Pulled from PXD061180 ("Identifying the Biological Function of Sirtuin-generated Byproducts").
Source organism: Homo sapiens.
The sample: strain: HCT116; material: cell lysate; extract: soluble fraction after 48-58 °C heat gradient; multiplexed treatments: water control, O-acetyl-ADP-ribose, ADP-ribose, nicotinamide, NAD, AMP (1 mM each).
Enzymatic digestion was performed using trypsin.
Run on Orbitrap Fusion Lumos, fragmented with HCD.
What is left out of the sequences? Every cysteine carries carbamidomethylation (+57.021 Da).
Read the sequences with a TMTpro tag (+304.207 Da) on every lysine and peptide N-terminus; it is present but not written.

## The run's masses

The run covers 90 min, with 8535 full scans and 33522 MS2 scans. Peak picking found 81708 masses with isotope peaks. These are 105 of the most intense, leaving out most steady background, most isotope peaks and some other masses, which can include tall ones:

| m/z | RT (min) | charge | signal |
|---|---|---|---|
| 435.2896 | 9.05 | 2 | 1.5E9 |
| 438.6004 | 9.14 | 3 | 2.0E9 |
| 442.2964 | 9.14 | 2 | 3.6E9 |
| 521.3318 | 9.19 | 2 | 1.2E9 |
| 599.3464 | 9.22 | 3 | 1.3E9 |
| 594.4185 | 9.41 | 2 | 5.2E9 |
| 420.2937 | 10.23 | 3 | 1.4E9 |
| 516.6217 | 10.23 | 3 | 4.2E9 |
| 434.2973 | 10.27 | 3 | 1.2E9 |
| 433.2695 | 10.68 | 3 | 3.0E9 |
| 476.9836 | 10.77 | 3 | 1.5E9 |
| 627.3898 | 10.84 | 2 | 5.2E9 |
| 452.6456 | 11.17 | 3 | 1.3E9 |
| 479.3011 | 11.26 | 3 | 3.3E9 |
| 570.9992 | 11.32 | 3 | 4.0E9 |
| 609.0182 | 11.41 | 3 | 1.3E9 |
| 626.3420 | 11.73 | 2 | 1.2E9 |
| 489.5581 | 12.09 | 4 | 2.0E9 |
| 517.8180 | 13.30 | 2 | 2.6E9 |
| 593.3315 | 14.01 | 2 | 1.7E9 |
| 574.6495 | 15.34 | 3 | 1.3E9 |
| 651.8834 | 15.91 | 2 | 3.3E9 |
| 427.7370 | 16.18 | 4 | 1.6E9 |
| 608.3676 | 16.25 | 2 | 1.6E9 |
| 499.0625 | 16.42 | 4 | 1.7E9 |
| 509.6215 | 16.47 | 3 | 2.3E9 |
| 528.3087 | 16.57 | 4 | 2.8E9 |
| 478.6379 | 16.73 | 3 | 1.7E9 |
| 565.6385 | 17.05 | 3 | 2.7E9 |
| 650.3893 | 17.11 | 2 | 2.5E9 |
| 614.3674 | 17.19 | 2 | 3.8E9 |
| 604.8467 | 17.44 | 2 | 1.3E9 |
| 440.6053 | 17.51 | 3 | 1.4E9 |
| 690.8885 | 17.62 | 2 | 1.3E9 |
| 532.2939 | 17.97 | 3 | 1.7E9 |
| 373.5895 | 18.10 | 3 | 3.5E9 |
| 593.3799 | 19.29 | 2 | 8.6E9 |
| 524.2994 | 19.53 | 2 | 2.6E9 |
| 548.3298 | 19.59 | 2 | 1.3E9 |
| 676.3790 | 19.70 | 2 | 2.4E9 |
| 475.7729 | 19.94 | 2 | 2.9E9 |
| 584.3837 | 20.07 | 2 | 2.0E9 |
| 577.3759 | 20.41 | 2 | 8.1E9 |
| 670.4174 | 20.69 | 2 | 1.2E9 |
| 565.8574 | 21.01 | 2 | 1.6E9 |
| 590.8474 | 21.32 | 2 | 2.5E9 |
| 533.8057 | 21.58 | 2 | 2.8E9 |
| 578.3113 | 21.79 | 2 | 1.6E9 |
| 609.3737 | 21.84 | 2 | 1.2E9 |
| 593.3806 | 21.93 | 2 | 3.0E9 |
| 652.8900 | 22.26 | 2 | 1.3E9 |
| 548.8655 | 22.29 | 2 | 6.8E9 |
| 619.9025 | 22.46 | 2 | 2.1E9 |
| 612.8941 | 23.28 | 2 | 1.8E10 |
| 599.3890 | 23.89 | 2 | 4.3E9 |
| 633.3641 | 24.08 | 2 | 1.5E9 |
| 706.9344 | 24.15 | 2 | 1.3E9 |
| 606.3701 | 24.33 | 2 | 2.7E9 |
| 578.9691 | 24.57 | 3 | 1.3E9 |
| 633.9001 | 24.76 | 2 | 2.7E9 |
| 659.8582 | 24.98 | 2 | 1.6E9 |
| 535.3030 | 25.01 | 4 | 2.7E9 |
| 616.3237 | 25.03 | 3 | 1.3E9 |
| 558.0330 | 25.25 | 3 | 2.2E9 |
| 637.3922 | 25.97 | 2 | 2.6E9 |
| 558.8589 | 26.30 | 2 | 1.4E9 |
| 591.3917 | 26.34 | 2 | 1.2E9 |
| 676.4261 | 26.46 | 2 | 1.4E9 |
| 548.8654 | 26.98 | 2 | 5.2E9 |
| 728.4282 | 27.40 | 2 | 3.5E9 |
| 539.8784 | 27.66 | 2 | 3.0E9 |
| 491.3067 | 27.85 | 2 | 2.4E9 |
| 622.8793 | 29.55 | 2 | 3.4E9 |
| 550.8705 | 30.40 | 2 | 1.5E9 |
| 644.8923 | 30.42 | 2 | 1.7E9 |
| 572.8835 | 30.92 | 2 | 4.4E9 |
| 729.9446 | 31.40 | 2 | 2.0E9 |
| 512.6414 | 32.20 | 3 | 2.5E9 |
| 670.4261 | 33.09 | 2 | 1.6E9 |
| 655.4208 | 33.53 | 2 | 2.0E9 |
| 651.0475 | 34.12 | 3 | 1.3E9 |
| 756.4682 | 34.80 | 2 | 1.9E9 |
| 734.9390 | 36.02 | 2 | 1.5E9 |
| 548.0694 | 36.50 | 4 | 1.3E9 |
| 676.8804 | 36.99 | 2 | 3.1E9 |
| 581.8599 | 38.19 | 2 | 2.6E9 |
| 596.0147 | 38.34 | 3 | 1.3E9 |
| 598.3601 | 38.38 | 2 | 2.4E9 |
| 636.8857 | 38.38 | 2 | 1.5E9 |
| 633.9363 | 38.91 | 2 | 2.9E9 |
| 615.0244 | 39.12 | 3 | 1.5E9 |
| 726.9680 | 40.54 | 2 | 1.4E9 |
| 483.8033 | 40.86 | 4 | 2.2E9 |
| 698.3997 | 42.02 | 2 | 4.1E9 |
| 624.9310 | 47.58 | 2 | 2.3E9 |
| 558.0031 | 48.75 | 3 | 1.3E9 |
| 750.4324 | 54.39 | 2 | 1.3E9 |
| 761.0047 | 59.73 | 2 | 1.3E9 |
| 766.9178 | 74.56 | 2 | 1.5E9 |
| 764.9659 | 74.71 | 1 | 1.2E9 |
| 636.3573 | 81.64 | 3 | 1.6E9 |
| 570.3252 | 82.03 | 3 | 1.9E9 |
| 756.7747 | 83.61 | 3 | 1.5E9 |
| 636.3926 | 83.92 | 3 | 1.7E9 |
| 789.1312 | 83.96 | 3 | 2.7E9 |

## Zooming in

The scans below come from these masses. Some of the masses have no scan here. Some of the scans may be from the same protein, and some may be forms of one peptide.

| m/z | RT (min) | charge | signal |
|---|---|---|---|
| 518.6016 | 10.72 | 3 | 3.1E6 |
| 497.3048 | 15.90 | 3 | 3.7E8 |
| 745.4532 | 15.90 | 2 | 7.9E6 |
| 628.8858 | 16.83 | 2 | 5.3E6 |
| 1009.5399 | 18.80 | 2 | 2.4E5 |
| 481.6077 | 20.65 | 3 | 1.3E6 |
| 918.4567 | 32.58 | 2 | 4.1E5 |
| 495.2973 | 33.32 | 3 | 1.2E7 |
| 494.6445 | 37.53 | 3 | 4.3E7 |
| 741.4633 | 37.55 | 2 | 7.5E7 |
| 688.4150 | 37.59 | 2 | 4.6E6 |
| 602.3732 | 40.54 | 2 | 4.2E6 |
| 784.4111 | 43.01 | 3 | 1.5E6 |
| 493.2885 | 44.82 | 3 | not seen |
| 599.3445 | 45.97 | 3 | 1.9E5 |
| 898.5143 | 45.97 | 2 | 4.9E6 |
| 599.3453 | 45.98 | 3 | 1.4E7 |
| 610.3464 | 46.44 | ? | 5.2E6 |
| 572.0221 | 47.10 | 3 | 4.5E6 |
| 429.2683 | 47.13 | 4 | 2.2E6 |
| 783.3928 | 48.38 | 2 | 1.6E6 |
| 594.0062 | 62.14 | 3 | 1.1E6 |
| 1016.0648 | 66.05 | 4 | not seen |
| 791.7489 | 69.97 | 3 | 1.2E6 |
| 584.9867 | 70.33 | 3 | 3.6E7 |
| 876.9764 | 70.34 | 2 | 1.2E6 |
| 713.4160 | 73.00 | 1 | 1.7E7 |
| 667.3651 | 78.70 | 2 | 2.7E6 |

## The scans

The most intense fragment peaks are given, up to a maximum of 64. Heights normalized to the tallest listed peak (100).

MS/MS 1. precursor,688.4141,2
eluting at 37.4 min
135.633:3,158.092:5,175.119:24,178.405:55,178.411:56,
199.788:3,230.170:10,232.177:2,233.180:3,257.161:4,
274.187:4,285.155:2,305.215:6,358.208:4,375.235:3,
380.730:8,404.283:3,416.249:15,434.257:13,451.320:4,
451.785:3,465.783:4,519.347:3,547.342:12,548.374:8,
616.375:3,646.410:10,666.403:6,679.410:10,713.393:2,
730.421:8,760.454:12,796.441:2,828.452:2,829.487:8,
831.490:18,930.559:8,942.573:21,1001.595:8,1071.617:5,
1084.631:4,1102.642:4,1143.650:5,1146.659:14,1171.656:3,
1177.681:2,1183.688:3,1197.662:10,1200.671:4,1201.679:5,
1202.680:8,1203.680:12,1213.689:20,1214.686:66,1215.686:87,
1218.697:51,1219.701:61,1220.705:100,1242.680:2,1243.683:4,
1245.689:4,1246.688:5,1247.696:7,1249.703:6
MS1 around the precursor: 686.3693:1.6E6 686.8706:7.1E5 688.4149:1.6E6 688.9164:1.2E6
Ion assignments:
| m/z | ion |
|---|---|
| 158.09 | y1-NH3 |
| 175.12 | y1 |
| 257.16 | y2-NH3 |
| 274.19 | y2 |
| 285.16 | internal VNA |
| 305.22 | whole tag |
| 358.21 | y3-NH3 |
| 375.24 | y3 |
| 434.26 | b1 |
| 519.35 | a2 |
| 547.34 | b2 |
| 616.38 | y6 |
| 646.41 | b3 |
| 679.41 | prec-H2O(2+) |
| 713.39 | y7-NH3 |
| 730.42 | y7 |
| 760.45 | b4 |
| 829.49 | y8 |
| 831.49 | b5 |
| 930.56 | b6 |
| 942.57 | y9 |
| 1001.60 | b7 |
| 1084.63 | b8-H2O |
| 1102.64 | b8 |
Interpretation: ELVNAVATVR
Chance of being right: 99%
From: Ankyrin repeat domain-containing protein SOWAHC (SOWAHC, Q53LP3)

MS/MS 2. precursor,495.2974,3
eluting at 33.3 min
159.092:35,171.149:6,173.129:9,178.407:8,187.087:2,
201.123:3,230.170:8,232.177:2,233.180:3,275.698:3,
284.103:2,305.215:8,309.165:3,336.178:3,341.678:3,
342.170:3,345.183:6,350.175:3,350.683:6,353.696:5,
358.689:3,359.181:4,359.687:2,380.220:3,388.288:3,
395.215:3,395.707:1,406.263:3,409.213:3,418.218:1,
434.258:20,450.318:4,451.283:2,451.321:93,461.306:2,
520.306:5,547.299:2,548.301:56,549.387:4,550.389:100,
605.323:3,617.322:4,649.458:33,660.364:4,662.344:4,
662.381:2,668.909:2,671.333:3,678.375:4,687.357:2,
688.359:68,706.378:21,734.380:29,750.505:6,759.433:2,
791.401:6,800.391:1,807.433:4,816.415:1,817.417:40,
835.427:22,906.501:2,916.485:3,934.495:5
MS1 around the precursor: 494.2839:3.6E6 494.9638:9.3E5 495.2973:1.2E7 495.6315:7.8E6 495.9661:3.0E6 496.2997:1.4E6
Ion assignments:
| m/z | ion |
|---|---|
| 159.09 | Imm-W |
| 173.13 | internal TV-CO |
| 201.12 | internal TV |
| 275.70 | y2(2+) |
| 305.22 | whole tag |
| 406.26 | a1 |
| 434.26 | b1 |
| 451.32 | y1 |
| 520.31 | a2 |
| 548.30 | b2 |
| 550.39 | y2 |
| 649.46 | y3 |
| 734.38 | b3 |
| 750.51 | y4 |
| 807.43 | a4 |
| 817.42 | b4-H2O |
| 835.43 | b4 |
| 906.50 | a5 |
| 916.49 | b5-H2O |
| 934.50 | b5 |
Interpretation: ENWTVVK
Chance of being right: 99%
From: Chromatin assembly factor 1 subunit B (CHAF1B, Q13112)

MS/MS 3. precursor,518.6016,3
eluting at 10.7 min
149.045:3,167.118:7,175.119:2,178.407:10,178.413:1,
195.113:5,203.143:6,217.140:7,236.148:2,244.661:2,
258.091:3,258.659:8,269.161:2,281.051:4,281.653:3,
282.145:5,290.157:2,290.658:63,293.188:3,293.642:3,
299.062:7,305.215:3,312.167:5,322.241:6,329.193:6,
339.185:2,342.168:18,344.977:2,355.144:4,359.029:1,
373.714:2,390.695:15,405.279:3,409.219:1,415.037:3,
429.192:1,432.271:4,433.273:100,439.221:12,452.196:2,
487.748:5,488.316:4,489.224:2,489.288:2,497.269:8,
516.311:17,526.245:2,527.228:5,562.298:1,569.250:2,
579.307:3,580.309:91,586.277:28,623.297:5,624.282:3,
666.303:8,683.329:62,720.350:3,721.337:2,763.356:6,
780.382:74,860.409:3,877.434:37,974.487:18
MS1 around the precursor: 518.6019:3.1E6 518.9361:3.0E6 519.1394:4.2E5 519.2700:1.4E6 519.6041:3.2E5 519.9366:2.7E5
Ion assignments:
| m/z | ion |
|---|---|
| 167.12 | internal PP-CO |
| 175.12 | y1 |
| 195.11 | internal PP |
| 258.09 | internal PC |
| 293.64 | y5(2+) |
| 305.22 | whole tag |
| 312.17 | y3-NH3 |
| 329.19 | y3 |
| 342.17 | y6(2+) |
| 355.14 | internal PPC |
| 390.70 | y7(2+) |
| 405.28 | a1 |
| 433.27 | b1 |
| 439.22 | y8(2+) |
| 452.20 | internal PPPC |
| 487.75 | y9(2+) |
| 489.22 | y4 |
| 497.27 | prec-CH4SO(3+) |
| 516.31 | b2-CH4SO |
| 562.30 | b2-H2O |
| 569.25 | y5-NH3 |
| 580.31 | b2 |
| 586.28 | y5 |
| 666.30 | y6-NH3 |
| 683.33 | y6 |
| 763.36 | y7-NH3 |
| 780.38 | y7 |
| 860.41 | y8-NH3 |
| 877.43 | y8 |
| 974.49 | y9 |
Interpretation: QM(ox)PPPPPCPGR
Chance of being right: 99%
From: SHC-transforming protein 1 (SHC1, P29353)

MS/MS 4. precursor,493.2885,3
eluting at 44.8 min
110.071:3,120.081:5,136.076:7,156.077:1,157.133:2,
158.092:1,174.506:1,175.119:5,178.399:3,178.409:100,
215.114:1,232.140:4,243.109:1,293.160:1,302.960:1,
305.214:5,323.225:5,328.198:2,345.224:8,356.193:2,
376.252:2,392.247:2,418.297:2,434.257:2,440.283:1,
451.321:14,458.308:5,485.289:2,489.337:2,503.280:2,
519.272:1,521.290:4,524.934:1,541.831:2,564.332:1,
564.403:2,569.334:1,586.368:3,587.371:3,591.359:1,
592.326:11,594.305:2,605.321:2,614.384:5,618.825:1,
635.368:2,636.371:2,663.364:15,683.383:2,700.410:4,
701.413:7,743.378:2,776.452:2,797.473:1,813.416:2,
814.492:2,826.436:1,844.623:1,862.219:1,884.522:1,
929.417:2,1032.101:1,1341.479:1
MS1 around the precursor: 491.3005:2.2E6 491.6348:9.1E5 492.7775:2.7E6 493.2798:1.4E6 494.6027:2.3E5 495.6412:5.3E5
Ion assignments:
| m/z | ion |
|---|---|
| 158.09 | y1-NH3 |
| 175.12 | y1 |
| 215.11 | y2-NH3 |
| 232.14 | y2 |
| 305.21 | whole tag |
| 328.20 | y3-NH3 |
| 345.22 | y3 |
| 356.19 | internal INQ |
| 434.26 | b1 |
| 458.31 | y4 |
| 503.28 | b2-H2O |
| 521.29 | b2 |
| 564.33 | a3 |
| 586.37 | y5 |
| 587.37 | y5 iso1 |
| 592.33 | b3 |
| 635.37 | a4 |
| 636.37 | a4 iso1 |
| 663.36 | b4 |
| 683.38 | y6-NH3 |
| 700.41 | y6 |
| 701.41 | y6 iso1 |
| 776.45 | b5 |
Interpretation: ESAAINQILGR isolated at M+2
Chance of being right: 99%
From: Transcription factor 7-like 2 (TCF7L2, Q9NQB0) (or a close relative)

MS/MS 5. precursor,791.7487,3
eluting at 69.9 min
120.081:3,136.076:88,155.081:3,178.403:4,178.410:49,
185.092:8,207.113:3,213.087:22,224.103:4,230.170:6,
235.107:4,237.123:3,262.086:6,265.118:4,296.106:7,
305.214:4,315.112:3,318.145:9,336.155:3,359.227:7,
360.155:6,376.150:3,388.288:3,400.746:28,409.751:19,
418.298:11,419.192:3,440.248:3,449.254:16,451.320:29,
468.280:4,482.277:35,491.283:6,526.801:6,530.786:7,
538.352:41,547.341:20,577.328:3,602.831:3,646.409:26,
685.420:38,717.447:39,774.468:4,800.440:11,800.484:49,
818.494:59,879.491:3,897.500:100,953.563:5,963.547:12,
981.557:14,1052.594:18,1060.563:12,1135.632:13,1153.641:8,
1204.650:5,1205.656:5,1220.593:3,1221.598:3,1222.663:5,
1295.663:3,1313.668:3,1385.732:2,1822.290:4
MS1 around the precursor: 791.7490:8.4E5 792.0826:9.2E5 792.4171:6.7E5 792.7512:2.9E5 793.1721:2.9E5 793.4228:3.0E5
Ion assignments:
| m/z | ion |
|---|---|
| 120.08 | Imm-F |
| 136.08 | Imm-Y |
| 185.09 | internal PD-CO |
| 207.11 | internal YA-CO |
| 213.09 | internal PD |
| 235.11 | internal YA |
| 237.12 | internal TY-CO |
| 262.09 | internal TC |
| 265.12 | internal TY |
| 305.21 | whole tag |
| 318.15 | internal ATY-H2O |
| 336.16 | internal ATY |
| 360.16 | internal PDF |
| 376.15 | internal YPD |
| 418.30 | b1 |
| 440.25 | y5-H2O(2+) |
| 449.25 | y5(2+) |
| 451.32 | y1 |
| 530.79 | y6(2+) |
| 538.35 | y2 |
| 547.34 | b2 |
| 646.41 | b3 |
| 685.42 | y3 |
| 717.45 | b4 |
| 800.44 | y4 |
| 800.48 | b5-H2O |
| 818.49 | b5 |
| 879.49 | y5-H2O |
| 897.50 | y5 |
| 953.56 | a6 |
| 963.55 | b6-H2O |
| 981.56 | b6 |
| 1052.59 | b7 |
| 1060.56 | y6 |
| 1135.63 | b8-H2O |
| 1153.64 | b8 |
| 1220.59 | y7 |
| 1221.60 | y7 iso1 |
| 1295.66 | b9-H2O |
| 1313.67 | b9 |
Interpretation: IEVATYATCYPDFSK
Chance of being right: 99%
From: Tumor necrosis factor alpha-induced protein 2 (TNFAIP2, Q03169)

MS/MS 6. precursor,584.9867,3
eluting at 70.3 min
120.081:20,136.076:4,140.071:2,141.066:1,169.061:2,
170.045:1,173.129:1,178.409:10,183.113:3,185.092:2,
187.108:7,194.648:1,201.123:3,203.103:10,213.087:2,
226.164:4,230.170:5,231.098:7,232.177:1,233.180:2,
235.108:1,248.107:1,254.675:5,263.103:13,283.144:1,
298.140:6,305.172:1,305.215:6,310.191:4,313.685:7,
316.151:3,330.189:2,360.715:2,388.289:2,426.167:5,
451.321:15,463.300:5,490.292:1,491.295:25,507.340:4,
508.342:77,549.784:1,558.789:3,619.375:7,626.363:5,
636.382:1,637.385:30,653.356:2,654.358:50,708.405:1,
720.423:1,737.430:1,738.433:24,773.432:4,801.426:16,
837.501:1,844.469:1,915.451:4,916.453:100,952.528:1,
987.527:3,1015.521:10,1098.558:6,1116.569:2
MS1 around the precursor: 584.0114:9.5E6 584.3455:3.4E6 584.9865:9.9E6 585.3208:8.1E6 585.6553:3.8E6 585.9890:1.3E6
Ion assignments:
| m/z | ion |
|---|---|
| 120.08 | Imm-F |
| 136.08 | Imm-Y |
| 173.13 | internal VT-CO |
| 183.11 | internal VT-H2O |
| 201.12 | internal VT |
| 203.10 | internal TE-CO |
| 213.09 | internal TE-H2O |
| 226.16 | y1(2+) |
| 231.10 | internal TE |
| 235.11 | internal FD-CO |
| 254.68 | y2(2+) |
| 263.10 | internal FD |
| 298.14 | internal DVT-H2O |
| 305.22 | whole tag |
| 310.19 | y3-H2O(2+) |
| 316.15 | internal DVT |
| 360.72 | y4-H2O(2+) |
| 426.17 | internal YFD |
| 451.32 | y1 |
| 463.30 | a1 |
| 491.30 | b1 |
| 508.34 | y2 |
| 619.38 | y3-H2O |
| 626.36 | a2 |
| 637.39 | y3 |
| 654.36 | b2 |
| 720.42 | y4-H2O |
| 738.43 | y4 |
| 773.43 | a3 |
| 801.43 | b3 |
| 837.50 | y5 |
| 916.45 | b4 |
| 952.53 | y6 |
| 987.53 | a5 |
| 1015.52 | b5 |
| 1098.56 | b6-H2O |
| 1116.57 | b6 |
Interpretation: WYFDVTEGK
Chance of being right: 99%
From: Amyloid-beta precursor protein (APP, P05067)

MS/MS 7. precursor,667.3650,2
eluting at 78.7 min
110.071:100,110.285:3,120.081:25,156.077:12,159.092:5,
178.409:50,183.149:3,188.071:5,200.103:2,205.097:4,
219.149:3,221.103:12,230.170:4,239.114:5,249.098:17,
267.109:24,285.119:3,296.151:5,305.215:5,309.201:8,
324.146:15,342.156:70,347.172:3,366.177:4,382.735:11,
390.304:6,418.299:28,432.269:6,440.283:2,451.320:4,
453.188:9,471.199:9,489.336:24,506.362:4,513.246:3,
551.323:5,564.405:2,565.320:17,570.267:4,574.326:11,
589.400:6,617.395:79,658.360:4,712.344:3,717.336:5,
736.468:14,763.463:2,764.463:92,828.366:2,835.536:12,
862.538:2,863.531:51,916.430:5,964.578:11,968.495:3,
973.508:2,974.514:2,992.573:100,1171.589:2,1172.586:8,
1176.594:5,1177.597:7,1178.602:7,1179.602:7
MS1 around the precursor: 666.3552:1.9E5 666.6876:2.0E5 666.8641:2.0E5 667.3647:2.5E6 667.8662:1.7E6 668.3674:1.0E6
Ion assignments:
| m/z | ion |
|---|---|
| 110.07 | Imm-H |
| 120.08 | Imm-F |
| 159.09 | Imm-W |
| 200.10 | internal AQ |
| 205.10 | y1 |
| 239.11 | internal EH-CO |
| 249.10 | internal EH-H2O |
| 267.11 | internal EH |
| 305.22 | whole tag |
| 324.15 | y2-H2O |
| 342.16 | y2 |
| 347.17 | internal AQF |
| 366.18 | internal VEH |
| 390.30 | a1 |
| 418.30 | b1 |
| 453.19 | y3-H2O |
| 471.20 | y3 |
| 489.34 | b2 |
| 513.25 | internal FVEH |
| 565.32 | b7(2+) |
| 570.27 | y4 |
| 589.40 | a3 |
| 617.40 | b3 |
| 658.36 | prec-H2O(2+) |
| 717.34 | y5 |
| 736.47 | a4 |
| 764.46 | b4 |
| 828.37 | y6-NH3 |
| 835.54 | a5 |
| 863.53 | b5 |
| 916.43 | y7 |
| 964.58 | a6 |
| 992.57 | b6 |
Interpretation: LAQFVEHW
Chance of being right: 99%
From: Spectrin alpha chain, non-erythrocytic 1 (SPTAN1, Q13813) (or a close relative)

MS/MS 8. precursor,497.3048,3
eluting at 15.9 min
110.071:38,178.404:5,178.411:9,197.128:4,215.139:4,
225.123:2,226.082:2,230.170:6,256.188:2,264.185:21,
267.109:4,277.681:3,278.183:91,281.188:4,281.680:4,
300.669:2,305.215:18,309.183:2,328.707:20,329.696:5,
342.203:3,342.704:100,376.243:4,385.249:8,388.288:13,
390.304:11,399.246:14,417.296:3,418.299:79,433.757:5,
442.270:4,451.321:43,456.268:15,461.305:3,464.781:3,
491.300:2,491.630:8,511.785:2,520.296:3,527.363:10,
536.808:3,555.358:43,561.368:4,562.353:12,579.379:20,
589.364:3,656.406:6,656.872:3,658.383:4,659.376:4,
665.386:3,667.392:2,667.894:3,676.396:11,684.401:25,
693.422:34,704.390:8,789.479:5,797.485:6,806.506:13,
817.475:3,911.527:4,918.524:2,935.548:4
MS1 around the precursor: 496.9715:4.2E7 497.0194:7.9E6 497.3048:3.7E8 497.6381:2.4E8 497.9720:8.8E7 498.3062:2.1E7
Ion assignments:
| m/z | ion |
|---|---|
| 110.07 | Imm-H |
| 267.11 | internal HE |
| 278.18 | b2(2+) |
| 281.68 | y2-NH3(2+) |
| 305.22 | whole tag |
| 342.70 | b3(2+) |
| 390.30 | a1 |
| 399.25 | b4(2+) |
| 418.30 | b1 |
| 451.32 | y1 |
| 456.27 | b5(2+) |
| 491.30 | prec-H2O(3+) |
| 491.63 | prec-NH3(3+) |
| 511.79 | b6-NH3(2+) |
| 520.30 | b6(2+) |
| 527.36 | a2 |
| 536.81 | y6(2+) |
| 555.36 | b2 |
| 561.37 | y2-H2O |
| 562.35 | y2-NH3 |
| 579.38 | y2 |
| 656.41 | a3 |
| 676.40 | y3-NH3 |
| 684.40 | b3 |
| 693.42 | y3 |
| 789.48 | y4-NH3 |
| 797.49 | b4 |
| 806.51 | y4 |
| 911.53 | b5 |
| 918.52 | y5-NH3 |
| 935.55 | y5 |
Interpretation: LHELNQK
Chance of being right: 99%
From: Spectrin alpha chain, non-erythrocytic 1 (SPTAN1, Q13813)

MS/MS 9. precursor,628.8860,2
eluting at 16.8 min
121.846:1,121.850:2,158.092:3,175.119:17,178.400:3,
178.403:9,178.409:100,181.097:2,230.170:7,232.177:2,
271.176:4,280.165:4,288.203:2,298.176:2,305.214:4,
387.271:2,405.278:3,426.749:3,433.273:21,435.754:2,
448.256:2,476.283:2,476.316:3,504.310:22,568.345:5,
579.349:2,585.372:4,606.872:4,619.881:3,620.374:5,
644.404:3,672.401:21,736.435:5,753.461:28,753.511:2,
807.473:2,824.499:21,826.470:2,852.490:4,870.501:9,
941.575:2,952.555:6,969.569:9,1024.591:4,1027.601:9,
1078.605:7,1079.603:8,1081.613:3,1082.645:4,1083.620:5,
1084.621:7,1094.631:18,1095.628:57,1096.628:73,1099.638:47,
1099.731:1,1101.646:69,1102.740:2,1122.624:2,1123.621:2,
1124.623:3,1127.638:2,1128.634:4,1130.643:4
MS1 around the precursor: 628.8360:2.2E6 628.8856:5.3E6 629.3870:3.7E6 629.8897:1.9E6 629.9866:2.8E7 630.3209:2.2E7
Ion assignments:
| m/z | ion |
|---|---|
| 158.09 | y1-NH3 |
| 175.12 | y1 |
| 271.18 | y2-NH3 |
| 280.17 | internal PTV-H2O |
| 288.20 | y2 |
| 298.18 | internal PTV |
| 305.21 | whole tag |
| 387.27 | y3 |
| 405.28 | a1 |
| 433.27 | b1 |
| 476.32 | a2 |
| 504.31 | b2 |
| 568.35 | y5-NH3 |
| 579.35 | internal PAPTVI |
| 585.37 | y5 |
| 619.88 | prec-H2O(2+) |
| 620.37 | prec-NH3(2+) |
| 644.40 | a4 |
| 672.40 | b4 |
| 736.44 | y7-NH3 |
| 753.46 | y7 |
| 807.47 | y8-NH3 |
| 824.50 | y8 |
| 852.49 | b6-H2O |
| 870.50 | b6 |
| 941.58 | a7 |
| 969.57 | b7 |
| 1082.65 | b8 |
Interpretation: QAPAPTVIR
Chance of being right: 99%
From: Chromatin assembly factor 1 subunit B (CHAF1B, Q13112)

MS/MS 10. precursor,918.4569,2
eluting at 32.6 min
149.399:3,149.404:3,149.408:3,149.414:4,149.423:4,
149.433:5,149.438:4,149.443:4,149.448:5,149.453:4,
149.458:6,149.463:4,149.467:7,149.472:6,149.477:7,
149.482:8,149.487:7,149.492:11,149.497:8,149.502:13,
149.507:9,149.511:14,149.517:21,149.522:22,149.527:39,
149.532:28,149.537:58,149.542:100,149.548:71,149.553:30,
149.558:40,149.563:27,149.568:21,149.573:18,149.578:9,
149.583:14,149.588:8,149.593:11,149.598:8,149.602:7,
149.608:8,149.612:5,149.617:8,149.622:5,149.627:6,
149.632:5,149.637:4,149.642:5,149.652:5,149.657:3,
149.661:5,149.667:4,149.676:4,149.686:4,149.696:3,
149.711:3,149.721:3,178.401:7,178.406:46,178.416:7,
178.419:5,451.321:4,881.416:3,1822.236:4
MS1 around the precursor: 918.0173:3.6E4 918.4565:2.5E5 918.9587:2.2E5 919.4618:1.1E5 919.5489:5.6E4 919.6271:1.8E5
Ion assignments:
| m/z | ion |
|---|---|
| 451.32 | y1 |
| 881.42 | b4 |
Interpretation: CTWEGCTWK
Chance of being right: 90%
From: Krueppel-like factor 3 (KLF3, P57682) (or a close relative)

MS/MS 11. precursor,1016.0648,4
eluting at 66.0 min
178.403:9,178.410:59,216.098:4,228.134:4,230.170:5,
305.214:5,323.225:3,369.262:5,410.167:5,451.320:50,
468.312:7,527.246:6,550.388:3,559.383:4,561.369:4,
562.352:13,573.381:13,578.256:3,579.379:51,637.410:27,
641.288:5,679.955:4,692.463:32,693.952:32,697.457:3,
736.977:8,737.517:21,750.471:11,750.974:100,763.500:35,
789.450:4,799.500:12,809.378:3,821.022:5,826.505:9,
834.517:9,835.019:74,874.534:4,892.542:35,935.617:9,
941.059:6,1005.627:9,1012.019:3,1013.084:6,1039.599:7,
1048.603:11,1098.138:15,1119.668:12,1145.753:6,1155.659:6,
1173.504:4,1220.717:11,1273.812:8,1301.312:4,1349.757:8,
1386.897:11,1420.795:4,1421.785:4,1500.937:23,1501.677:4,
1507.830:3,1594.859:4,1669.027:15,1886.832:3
Ion assignments:
| m/z | ion |
|---|---|
| 216.10 | internal TN |
| 228.13 | internal LN |
| 305.21 | whole tag |
| 369.26 | b1(2+) |
| 451.32 | y1 |
| 468.31 | b3(2+) |
| 527.25 | internal PDGSAV |
| 561.37 | y2-H2O |
| 562.35 | y2-NH3 |
| 573.38 | b5(2+) |
| 579.38 | y2 |
| 637.41 | b6(2+) |
| 692.46 | y3 |
| 693.95 | b7(2+) |
| 737.52 | b1 |
| 750.97 | b8(2+) |
| 763.50 | y4 |
| 799.50 | b9(2+) |
| 826.51 | b10-NH3(2+) |
| 835.02 | b10(2+) |
| 874.53 | y5-H2O |
| 892.54 | y5 |
| 935.62 | b3 |
| 941.06 | b12(2+) |
| 1005.63 | y6 |
| 1013.08 | b14(2+) |
| 1039.60 | b15-H2O(2+) |
| 1048.60 | b15(2+) |
| 1098.14 | b16(2+) |
| 1119.67 | y7 |
| 1145.75 | b5 |
| 1220.72 | y8 |
| 1273.81 | b6 |
| 1349.76 | y9 |
| 1386.90 | b7 |
| 1420.80 | y10 |
| 1500.94 | b8 |
| 1507.83 | y11 |
| 1594.86 | y12 |
| 1669.03 | b10 |
Interpretation: KPTPIQLNPAPDGSAVNGTSSAETNLEALQK
Chance of being right: 99%
From: Dual specificity mitogen-activated protein kinase kinase 1 (MAP2K1, Q02750)

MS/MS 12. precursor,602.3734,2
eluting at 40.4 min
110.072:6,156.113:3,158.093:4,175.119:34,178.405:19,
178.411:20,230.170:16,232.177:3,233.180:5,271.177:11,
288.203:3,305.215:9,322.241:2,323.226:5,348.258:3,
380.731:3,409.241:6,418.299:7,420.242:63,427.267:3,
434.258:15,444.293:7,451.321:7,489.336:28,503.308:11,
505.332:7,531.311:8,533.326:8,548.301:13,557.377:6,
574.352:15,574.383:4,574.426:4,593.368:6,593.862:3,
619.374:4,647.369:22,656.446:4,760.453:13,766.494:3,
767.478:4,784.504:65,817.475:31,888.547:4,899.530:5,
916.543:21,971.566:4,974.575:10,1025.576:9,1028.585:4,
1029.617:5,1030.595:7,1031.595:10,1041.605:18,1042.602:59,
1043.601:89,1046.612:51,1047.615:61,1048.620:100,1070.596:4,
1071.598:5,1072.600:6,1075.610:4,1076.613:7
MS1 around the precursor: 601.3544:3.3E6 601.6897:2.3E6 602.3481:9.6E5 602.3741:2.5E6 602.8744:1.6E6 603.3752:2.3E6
Ion assignments:
| m/z | ion |
|---|---|
| 158.09 | y1-NH3 |
| 175.12 | y1 |
| 271.18 | y2-NH3 |
| 288.20 | y2 |
| 305.22 | whole tag |
| 420.24 | b1 |
| 427.27 | y4-NH3 |
| 444.29 | y4 |
| 548.30 | b2 |
| 557.38 | y5 |
| 593.37 | prec-H2O(2+) |
| 593.86 | prec-NH3(2+) |
| 619.37 | a3 |
| 647.37 | b3 |
| 656.45 | y6 |
| 760.45 | b4 |
| 767.48 | y7-NH3 |
| 784.50 | y7 |
| 817.48 | b5 |
| 888.55 | a6 |
| 916.54 | b6 |
Interpretation: DQVLGVLR
Chance of being right: 99%
From: Tumor necrosis factor alpha-induced protein 2 (TNFAIP2, Q03169)

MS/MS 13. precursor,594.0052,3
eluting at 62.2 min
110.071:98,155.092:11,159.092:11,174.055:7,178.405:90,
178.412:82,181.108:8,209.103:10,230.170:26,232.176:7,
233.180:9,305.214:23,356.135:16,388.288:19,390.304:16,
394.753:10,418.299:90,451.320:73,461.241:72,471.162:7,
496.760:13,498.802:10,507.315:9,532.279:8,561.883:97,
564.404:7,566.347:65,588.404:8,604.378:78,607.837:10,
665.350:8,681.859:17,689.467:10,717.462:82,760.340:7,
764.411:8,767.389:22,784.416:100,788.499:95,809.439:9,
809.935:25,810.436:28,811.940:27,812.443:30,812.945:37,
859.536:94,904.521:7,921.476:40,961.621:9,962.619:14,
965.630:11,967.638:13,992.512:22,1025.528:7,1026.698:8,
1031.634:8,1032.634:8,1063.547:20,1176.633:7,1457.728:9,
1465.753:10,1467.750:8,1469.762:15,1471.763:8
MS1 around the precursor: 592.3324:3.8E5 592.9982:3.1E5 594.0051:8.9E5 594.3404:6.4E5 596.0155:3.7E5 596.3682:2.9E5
Ion assignments:
| m/z | ion |
|---|---|
| 110.07 | Imm-H |
| 159.09 | Imm-W |
| 181.11 | internal AH-CO |
| 209.10 | internal AH |
| 305.21 | whole tag |
| 356.14 | internal HW(diox) |
| 390.30 | a1 |
| 418.30 | b1 |
| 451.32 | y1 |
| 461.24 | y4(2+) |
| 471.16 | internal HW(diox)D |
| 496.76 | y5(2+) |
| 498.80 | b6(2+) |
| 532.28 | y6(2+) |
| 566.35 | y2 |
| 604.38 | b2 |
| 607.84 | b7(2+) |
| 665.35 | b8(2+) |
| 681.86 | y8(2+) |
| 689.47 | a3 |
| 717.46 | b3 |
| 767.39 | y3-NH3 |
| 784.42 | y3 |
| 788.50 | b4 |
| 859.54 | b5 |
| 921.48 | y4 |
| 992.51 | y5 |
| 1063.55 | y6 |
| 1176.63 | y7 |
Interpretation: IWLAAHW(diox)DK
Chance of being right: 90%
From: Double-strand-break repair protein rad21 homolog (RAD21, O60216)

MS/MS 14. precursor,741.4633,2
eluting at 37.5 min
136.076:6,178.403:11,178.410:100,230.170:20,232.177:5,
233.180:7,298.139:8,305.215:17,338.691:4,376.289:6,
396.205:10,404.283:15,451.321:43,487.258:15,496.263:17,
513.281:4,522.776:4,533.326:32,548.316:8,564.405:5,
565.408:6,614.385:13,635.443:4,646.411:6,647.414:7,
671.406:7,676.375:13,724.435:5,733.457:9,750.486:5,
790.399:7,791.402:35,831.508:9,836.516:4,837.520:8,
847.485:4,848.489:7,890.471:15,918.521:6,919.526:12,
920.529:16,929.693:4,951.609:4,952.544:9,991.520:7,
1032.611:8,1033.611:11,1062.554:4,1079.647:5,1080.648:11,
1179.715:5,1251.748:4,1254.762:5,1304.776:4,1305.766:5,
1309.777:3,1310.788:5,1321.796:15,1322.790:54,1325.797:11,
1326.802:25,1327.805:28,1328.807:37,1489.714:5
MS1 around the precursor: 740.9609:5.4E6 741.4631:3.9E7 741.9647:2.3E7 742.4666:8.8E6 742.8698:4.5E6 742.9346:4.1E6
Ion assignments:
| m/z | ion |
|---|---|
| 305.22 | whole tag |
| 376.29 | a1 |
| 404.28 | b1 |
| 451.32 | y1 |
| 533.33 | b2 |
| 564.41 | y2 |
| 635.44 | y3 |
| 646.41 | b3 |
| 836.52 | y5 |
| 847.49 | b5 |
| 918.52 | b6 |
Interpretation: VEISNAIK
Chance of being right: 98%
From: Nuclear autoantigen Sp-100 (SP100, P23497)

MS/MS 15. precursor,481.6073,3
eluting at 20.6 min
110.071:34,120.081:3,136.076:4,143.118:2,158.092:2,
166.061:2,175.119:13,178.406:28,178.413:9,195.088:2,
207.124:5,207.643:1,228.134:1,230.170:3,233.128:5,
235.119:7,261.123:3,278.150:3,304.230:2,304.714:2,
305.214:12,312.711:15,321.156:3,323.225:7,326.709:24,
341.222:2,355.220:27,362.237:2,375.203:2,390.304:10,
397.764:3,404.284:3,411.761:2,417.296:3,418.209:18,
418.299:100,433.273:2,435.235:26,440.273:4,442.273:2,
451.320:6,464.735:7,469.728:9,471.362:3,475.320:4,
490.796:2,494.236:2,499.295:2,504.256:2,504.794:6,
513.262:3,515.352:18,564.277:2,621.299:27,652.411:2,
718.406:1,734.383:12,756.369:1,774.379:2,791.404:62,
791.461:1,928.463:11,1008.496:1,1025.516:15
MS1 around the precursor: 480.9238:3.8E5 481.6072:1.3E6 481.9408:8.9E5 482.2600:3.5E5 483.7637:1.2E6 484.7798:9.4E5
Ion assignments:
| m/z | ion |
|---|---|
| 110.07 | Imm-H |
| 136.08 | Imm-Y |
| 158.09 | y1-NH3 |
| 175.12 | y1 |
| 195.09 | internal HG |
| 207.12 | internal PH-CO |
| 228.13 | internal GLG |
| 233.13 | internal PY-CO |
| 235.12 | internal PH |
| 261.12 | internal PY |
| 305.21 | whole tag |
| 321.16 | y2-NH3 |
| 326.71 | b3(2+) |
| 355.22 | b4(2+) |
| 390.30 | a1 |
| 411.76 | b5(2+) |
| 418.21 | y3-NH3 |
| 418.30 | b1 |
| 435.24 | y3 |
| 440.27 | b6(2+) |
| 464.74 | y8(2+) |
| 504.26 | y9-H2O(2+) |
| 504.79 | b7(2+) |
| 513.26 | y9(2+) |
| 515.35 | b2 |
| 564.28 | y4 |
| 621.30 | y5 |
| 652.41 | b3 |
| 734.38 | y6 |
| 774.38 | y7-NH3 |
| 791.40 | y7 |
| 928.46 | y8 |
| 1008.50 | y9-NH3 |
| 1025.52 | y9 |
Interpretation: LPHGLGEPYR
Chance of being right: 99%
From: TSC22 domain family protein 4 (TSC22D4, Q9Y3Q8)

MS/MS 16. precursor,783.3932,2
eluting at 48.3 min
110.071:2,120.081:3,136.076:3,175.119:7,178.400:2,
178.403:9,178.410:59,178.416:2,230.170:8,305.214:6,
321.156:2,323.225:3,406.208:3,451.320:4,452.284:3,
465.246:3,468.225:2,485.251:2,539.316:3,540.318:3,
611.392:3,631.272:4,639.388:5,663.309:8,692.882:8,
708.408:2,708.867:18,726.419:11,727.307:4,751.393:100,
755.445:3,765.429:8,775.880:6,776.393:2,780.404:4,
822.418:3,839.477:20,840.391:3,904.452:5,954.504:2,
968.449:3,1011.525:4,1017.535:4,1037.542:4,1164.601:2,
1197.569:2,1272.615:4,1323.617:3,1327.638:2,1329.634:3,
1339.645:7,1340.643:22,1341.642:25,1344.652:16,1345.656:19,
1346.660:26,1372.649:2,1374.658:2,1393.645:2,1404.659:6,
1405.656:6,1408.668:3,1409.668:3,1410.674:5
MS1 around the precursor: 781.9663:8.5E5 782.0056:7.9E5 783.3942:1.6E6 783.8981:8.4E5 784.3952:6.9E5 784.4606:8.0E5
Ion assignments:
| m/z | ion |
|---|---|
| 120.08 | Imm-F |
| 136.08 | Imm-Y |
| 175.12 | y1 |
| 305.21 | whole tag |
| 321.16 | y2-NH3 |
| 465.25 | b1 |
| 468.23 | y3-NH3 |
| 485.25 | y3 |
| 663.31 | b3-CH4SO |
| 727.31 | b3 |
| 751.39 | prec-CH4SO(2+) |
| 776.39 | b4-CH4SO |
| 839.48 | y6 |
| 840.39 | b4 |
| 904.45 | b5-CH4SO |
| 954.50 | y7 |
| 968.45 | b5 |
| 1017.54 | b6-CH4SO |
| 1037.54 | y8-CH4SO |
| 1164.60 | b7-CH4SO |
Interpretation: CM(ox)DLQLFYR
Chance of being right: 90%
From: Spectrin alpha chain, non-erythrocytic 1 (SPTAN1, Q13813)

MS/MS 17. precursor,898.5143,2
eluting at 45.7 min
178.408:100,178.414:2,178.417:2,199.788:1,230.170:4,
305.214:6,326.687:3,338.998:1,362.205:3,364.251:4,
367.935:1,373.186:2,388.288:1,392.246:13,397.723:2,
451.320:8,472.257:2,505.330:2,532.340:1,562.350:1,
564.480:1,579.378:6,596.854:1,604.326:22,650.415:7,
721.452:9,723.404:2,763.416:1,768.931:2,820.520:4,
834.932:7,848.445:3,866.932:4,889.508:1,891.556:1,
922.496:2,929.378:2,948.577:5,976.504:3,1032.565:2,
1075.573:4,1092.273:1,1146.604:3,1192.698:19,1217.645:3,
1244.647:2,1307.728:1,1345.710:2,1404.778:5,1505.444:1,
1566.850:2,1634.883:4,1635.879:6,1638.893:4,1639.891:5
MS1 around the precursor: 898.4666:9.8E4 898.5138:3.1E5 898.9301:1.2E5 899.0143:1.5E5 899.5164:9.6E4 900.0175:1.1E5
Ion assignments:
| m/z | ion |
|---|---|
| 305.21 | whole tag |
| 364.25 | a1 |
| 373.19 | internal PFGA |
| 392.25 | b1 |
| 451.32 | y1 |
| 472.26 | internal PFGAV |
| 562.35 | y2-NH3 |
| 579.38 | y2 |
| 596.85 | y9(2+) |
| 604.33 | b3 |
| 650.42 | y3 |
| 721.45 | y4 |
| 820.52 | y5 |
| 848.45 | b5 |
| 889.51 | prec-H2O(2+) |
| 891.56 | y6 |
| 948.58 | y7 |
| 976.50 | b7 |
| 1075.57 | b8 |
| 1146.60 | b9 |
| 1192.70 | y9 |
| 1217.65 | b10 |
| 1307.73 | y10 |
| 1345.71 | b11 |
| 1404.78 | y11 |
Interpretation: SPDPFGAVAAQK
Chance of being right: 99%
From: TSC22 domain family protein 4 (TSC22D4, Q9Y3Q8)

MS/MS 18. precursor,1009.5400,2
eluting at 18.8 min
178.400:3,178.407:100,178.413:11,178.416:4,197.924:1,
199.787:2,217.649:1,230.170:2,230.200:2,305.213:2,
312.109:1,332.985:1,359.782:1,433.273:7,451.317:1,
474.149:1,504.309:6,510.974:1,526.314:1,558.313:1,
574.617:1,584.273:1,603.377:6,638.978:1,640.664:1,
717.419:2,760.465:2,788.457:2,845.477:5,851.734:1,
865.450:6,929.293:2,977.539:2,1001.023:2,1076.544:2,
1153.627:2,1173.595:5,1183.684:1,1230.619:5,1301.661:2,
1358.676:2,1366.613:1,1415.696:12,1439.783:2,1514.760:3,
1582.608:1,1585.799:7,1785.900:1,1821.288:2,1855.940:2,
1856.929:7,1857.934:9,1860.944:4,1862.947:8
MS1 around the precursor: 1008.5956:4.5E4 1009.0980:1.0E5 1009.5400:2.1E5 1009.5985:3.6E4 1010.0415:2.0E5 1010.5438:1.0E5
Ion assignments:
| m/z | ion |
|---|---|
| 305.21 | whole tag |
| 433.27 | b1 |
| 504.31 | b2 |
| 584.27 | y6 |
| 603.38 | b3 |
| 717.42 | b5 |
| 760.47 | a6 |
| 788.46 | b6 |
| 845.48 | b7 |
| 865.45 | y9 |
| 1001.02 | prec-NH3(2+) |
| 1076.54 | y11 |
| 1153.63 | b10 |
| 1173.60 | y12 |
| 1230.62 | y13 |
| 1301.66 | y14 |
| 1358.68 | y15 |
| 1415.70 | y16 |
| 1514.76 | y17 |
| 1585.80 | y18 |
Interpretation: QAVGGAGPPNPAIN(-nh3)GSAPR
Chance of being right: 65%
From: SHC-transforming protein 1 (SHC1, P29353), if the peptide is right

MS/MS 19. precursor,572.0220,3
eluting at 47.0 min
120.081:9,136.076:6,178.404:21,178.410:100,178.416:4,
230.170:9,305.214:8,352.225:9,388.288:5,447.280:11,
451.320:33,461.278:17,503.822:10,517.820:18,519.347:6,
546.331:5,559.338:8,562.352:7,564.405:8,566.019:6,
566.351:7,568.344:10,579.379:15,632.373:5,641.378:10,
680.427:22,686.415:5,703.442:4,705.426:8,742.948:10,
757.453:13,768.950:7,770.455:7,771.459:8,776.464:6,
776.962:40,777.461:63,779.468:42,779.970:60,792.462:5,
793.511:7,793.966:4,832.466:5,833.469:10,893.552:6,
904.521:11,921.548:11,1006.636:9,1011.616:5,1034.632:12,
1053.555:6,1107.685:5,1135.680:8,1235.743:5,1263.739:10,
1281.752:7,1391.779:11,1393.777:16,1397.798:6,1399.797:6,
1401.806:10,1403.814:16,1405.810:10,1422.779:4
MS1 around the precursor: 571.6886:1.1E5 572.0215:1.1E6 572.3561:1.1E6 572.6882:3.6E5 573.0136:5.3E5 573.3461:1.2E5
Ion assignments:
| m/z | ion |
|---|---|
| 120.08 | Imm-F |
| 305.21 | whole tag |
| 352.23 | b3(2+) |
| 451.32 | y1 |
| 461.28 | b5(2+) |
| 517.82 | b6(2+) |
| 559.34 | b7-H2O(2+) |
| 562.35 | y2-NH3 |
| 566.02 | prec-H2O(3+) |
| 566.35 | prec-NH3(3+) |
| 568.34 | b7(2+) |
| 579.38 | y2 |
| 632.37 | b8(2+) |
| 680.43 | y3 |
| 686.42 | b3-NH3 |
| 703.44 | b3 |
| 757.45 | b4-NH3 |
| 793.51 | y4 |
| 893.55 | a5 |
| 904.52 | b5-NH3 |
| 921.55 | b5 |
| 1006.64 | a6 |
| 1011.62 | y6 |
| 1034.63 | b6 |
| 1107.69 | a7 |
| 1135.68 | b7 |
| 1235.74 | y8-H2O |
| 1263.74 | b8 |
Interpretation: RLEAFLTQK
Chance of being right: 99%
From: Dual specificity mitogen-activated protein kinase kinase 1 (MAP2K1, Q02750) (or a close relative)

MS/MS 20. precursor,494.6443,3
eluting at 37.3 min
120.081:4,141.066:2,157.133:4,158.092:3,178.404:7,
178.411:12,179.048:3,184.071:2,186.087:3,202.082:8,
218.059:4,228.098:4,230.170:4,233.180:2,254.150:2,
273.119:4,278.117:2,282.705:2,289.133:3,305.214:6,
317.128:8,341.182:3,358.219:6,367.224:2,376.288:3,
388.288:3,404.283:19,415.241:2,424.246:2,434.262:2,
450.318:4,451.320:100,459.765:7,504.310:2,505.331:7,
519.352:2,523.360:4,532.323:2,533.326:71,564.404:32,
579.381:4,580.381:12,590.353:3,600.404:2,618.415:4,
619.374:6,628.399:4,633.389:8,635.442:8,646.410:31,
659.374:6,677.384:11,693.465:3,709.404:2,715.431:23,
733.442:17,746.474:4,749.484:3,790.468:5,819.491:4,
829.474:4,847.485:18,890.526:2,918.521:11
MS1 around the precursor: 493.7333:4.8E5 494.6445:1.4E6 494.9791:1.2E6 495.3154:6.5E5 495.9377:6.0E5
The same neutral mass as scan 14, in a different charge state and at about the same time. The peaks in common include scan 14's b1, b2, b3, b5, b6, y1, y2 and y3.
Ion assignments:
| m/z | ion |
|---|---|
| 158.09 | internal NA-CO |
| 184.07 | internal SN-H2O |
| 186.09 | internal NA |
| 202.08 | internal SN |
| 273.12 | internal SNA |
| 282.71 | y2(2+) |
| 305.21 | whole tag |
| 376.29 | a1 |
| 404.28 | b1 |
| 451.32 | y1 |
| 505.33 | a2 |
| 533.33 | b2 |
| 564.40 | y2 |
| 618.42 | a3 |
| 628.40 | b3-H2O |
| 635.44 | y3 |
| 646.41 | b3 |
| 715.43 | b4-H2O |
| 733.44 | b4 |
| 749.48 | y4 |
| 819.49 | y5-NH3 |
| 829.47 | b5-H2O |
| 847.49 | b5 |
| 890.53 | a6 |
| 918.52 | b6 |
Interpretation: VEISNAIK
Chance of being right: 99%
From: Nuclear autoantigen Sp-100 (SP100, P23497)

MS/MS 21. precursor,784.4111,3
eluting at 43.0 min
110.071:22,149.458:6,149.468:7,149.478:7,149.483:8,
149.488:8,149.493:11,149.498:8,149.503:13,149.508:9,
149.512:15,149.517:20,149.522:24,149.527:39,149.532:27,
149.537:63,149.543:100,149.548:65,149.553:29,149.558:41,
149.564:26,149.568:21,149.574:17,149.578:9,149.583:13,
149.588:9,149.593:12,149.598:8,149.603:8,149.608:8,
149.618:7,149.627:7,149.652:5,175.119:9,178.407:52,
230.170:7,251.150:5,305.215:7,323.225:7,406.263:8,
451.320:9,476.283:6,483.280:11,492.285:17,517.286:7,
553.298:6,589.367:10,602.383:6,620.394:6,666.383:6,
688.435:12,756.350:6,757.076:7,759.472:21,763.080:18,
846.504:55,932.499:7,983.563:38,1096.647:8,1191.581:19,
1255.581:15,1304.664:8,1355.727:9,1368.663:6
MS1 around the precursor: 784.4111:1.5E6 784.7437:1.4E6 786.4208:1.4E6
Ion assignments:
| m/z | ion |
|---|---|
| 110.07 | Imm-H |
| 175.12 | y1 |
| 305.22 | whole tag |
| 406.26 | b1 |
| 476.28 | y4 |
| 483.28 | y9-H2O(2+) |
| 492.29 | y9(2+) |
| 553.30 | b2 |
| 589.37 | y5 |
| 602.38 | b3-CH4SO |
| 666.38 | b3 |
| 688.44 | y6 |
| 759.47 | y7 |
| 763.08 | prec-CH4SO(3+) |
| 846.50 | y8 |
| 932.50 | b6-CH4SO |
| 983.56 | y9 |
| 1096.65 | y10 |
| 1191.58 | b9-CH4SO |
| 1255.58 | b9 |
| 1304.66 | b10-CH4SO |
| 1355.73 | y13 |
| 1368.66 | b10 |
Interpretation: TM(ox)LTNDGSDIHSAVLSTIR
Chance of being right: 99%
From: Phosphorylase b kinase regulatory subunit alpha, liver isoform (PHKA2, P46019)

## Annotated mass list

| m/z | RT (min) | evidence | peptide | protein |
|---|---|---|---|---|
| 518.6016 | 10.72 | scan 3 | QM(ox)PPPPPCPGR | SHC1 |
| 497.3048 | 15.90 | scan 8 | LHELNQK | SPTAN1 |
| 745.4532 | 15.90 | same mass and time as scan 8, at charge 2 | LHELNQK | SPTAN1 |
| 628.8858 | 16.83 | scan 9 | QAPAPTVIR | CHAF1B |
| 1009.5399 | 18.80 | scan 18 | QAVGGAGPPNPAIN(-nh3)GSAPR (uncertain) | SHC1, if the peptide is right |
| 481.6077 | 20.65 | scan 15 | LPHGLGEPYR | TSC22D4 |
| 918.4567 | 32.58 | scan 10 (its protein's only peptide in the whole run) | CTWEGCTWK | KLF3 (or a close relative) (rests on one peptide) |
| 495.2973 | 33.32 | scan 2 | ENWTVVK | CHAF1B |
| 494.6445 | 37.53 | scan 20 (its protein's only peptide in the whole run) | VEISNAIK | SP100 (rests on one peptide) |
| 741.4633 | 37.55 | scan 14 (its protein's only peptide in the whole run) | VEISNAIK | SP100 (rests on one peptide) |
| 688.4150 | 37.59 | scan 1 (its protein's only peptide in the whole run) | ELVNAVATVR | SOWAHC (rests on one peptide) |
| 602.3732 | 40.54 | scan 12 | DQVLGVLR | TNFAIP2 |
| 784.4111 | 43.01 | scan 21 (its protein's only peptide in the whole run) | TM(ox)LTNDGSDIHSAVLSTIR | PHKA2 (rests on one peptide) |
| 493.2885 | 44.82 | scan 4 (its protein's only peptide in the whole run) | ESAAINQILGR isolated at M+2 | TCF7L2 (or a close relative) (rests on one peptide) |
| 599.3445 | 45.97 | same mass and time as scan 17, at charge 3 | SPDPFGAVAAQK | TSC22D4 |
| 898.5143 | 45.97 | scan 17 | SPDPFGAVAAQK | TSC22D4 |
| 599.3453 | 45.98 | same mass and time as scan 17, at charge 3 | SPDPFGAVAAQK | TSC22D4 |
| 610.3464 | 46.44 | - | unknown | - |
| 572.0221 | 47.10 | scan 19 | RLEAFLTQK | MAP2K1 (or a close relative) |
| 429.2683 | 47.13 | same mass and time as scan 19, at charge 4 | RLEAFLTQK | MAP2K1 (or a close relative) |
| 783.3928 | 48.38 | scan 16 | CM(ox)DLQLFYR | SPTAN1 |
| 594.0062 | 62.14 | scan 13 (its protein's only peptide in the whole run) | IWLAAHW(diox)DK | RAD21 (rests on one peptide) |
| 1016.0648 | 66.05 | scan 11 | KPTPIQLNPAPDGSAVNGTSSAETNLEALQK | MAP2K1 |
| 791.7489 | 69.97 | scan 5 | IEVATYATCYPDFSK | TNFAIP2 |
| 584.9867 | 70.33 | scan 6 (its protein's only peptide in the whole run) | WYFDVTEGK | APP (rests on one peptide) |
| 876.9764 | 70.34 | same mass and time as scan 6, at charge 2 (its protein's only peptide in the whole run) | WYFDVTEGK | APP (rests on one peptide) |
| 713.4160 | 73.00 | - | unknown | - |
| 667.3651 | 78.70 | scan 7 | LAQFVEHW | SPTAN1 (or a close relative) |

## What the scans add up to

- Scans 2 and 9: 2 peptides of Chromatin assembly factor 1 subunit B (CHAF1B, Q13112). These scans cover residues 117-123 and 439-447 of its 559 residues.
- Scans 5 and 12: 2 peptides of Tumor necrosis factor alpha-induced protein 2 (TNFAIP2, Q03169). These scans cover residues 134-141 and 595-609 of its 654 residues.
- Scans 7, 8 and 16: 3 peptides of Spectrin alpha chain, non-erythrocytic 1 (SPTAN1, Q13813). These scans cover residues 466-474, 865-871 and 1845-1852 of its 2472 residues. 1 of the peptides could also come from a close relative.
- Scans 11 and 19: 2 peptides of Dual specificity mitogen-activated protein kinase kinase 1 (MAP2K1, Q02750). These scans cover residues 5-35 and 49-57 of its 393 residues. 1 of the peptides could also come from a close relative.
- Scans 15 and 17: 2 peptides of TSC22 domain family protein 4 (TSC22D4, Q9Y3Q8). These scans cover residues 77-86 and 279-290 of its 395 residues.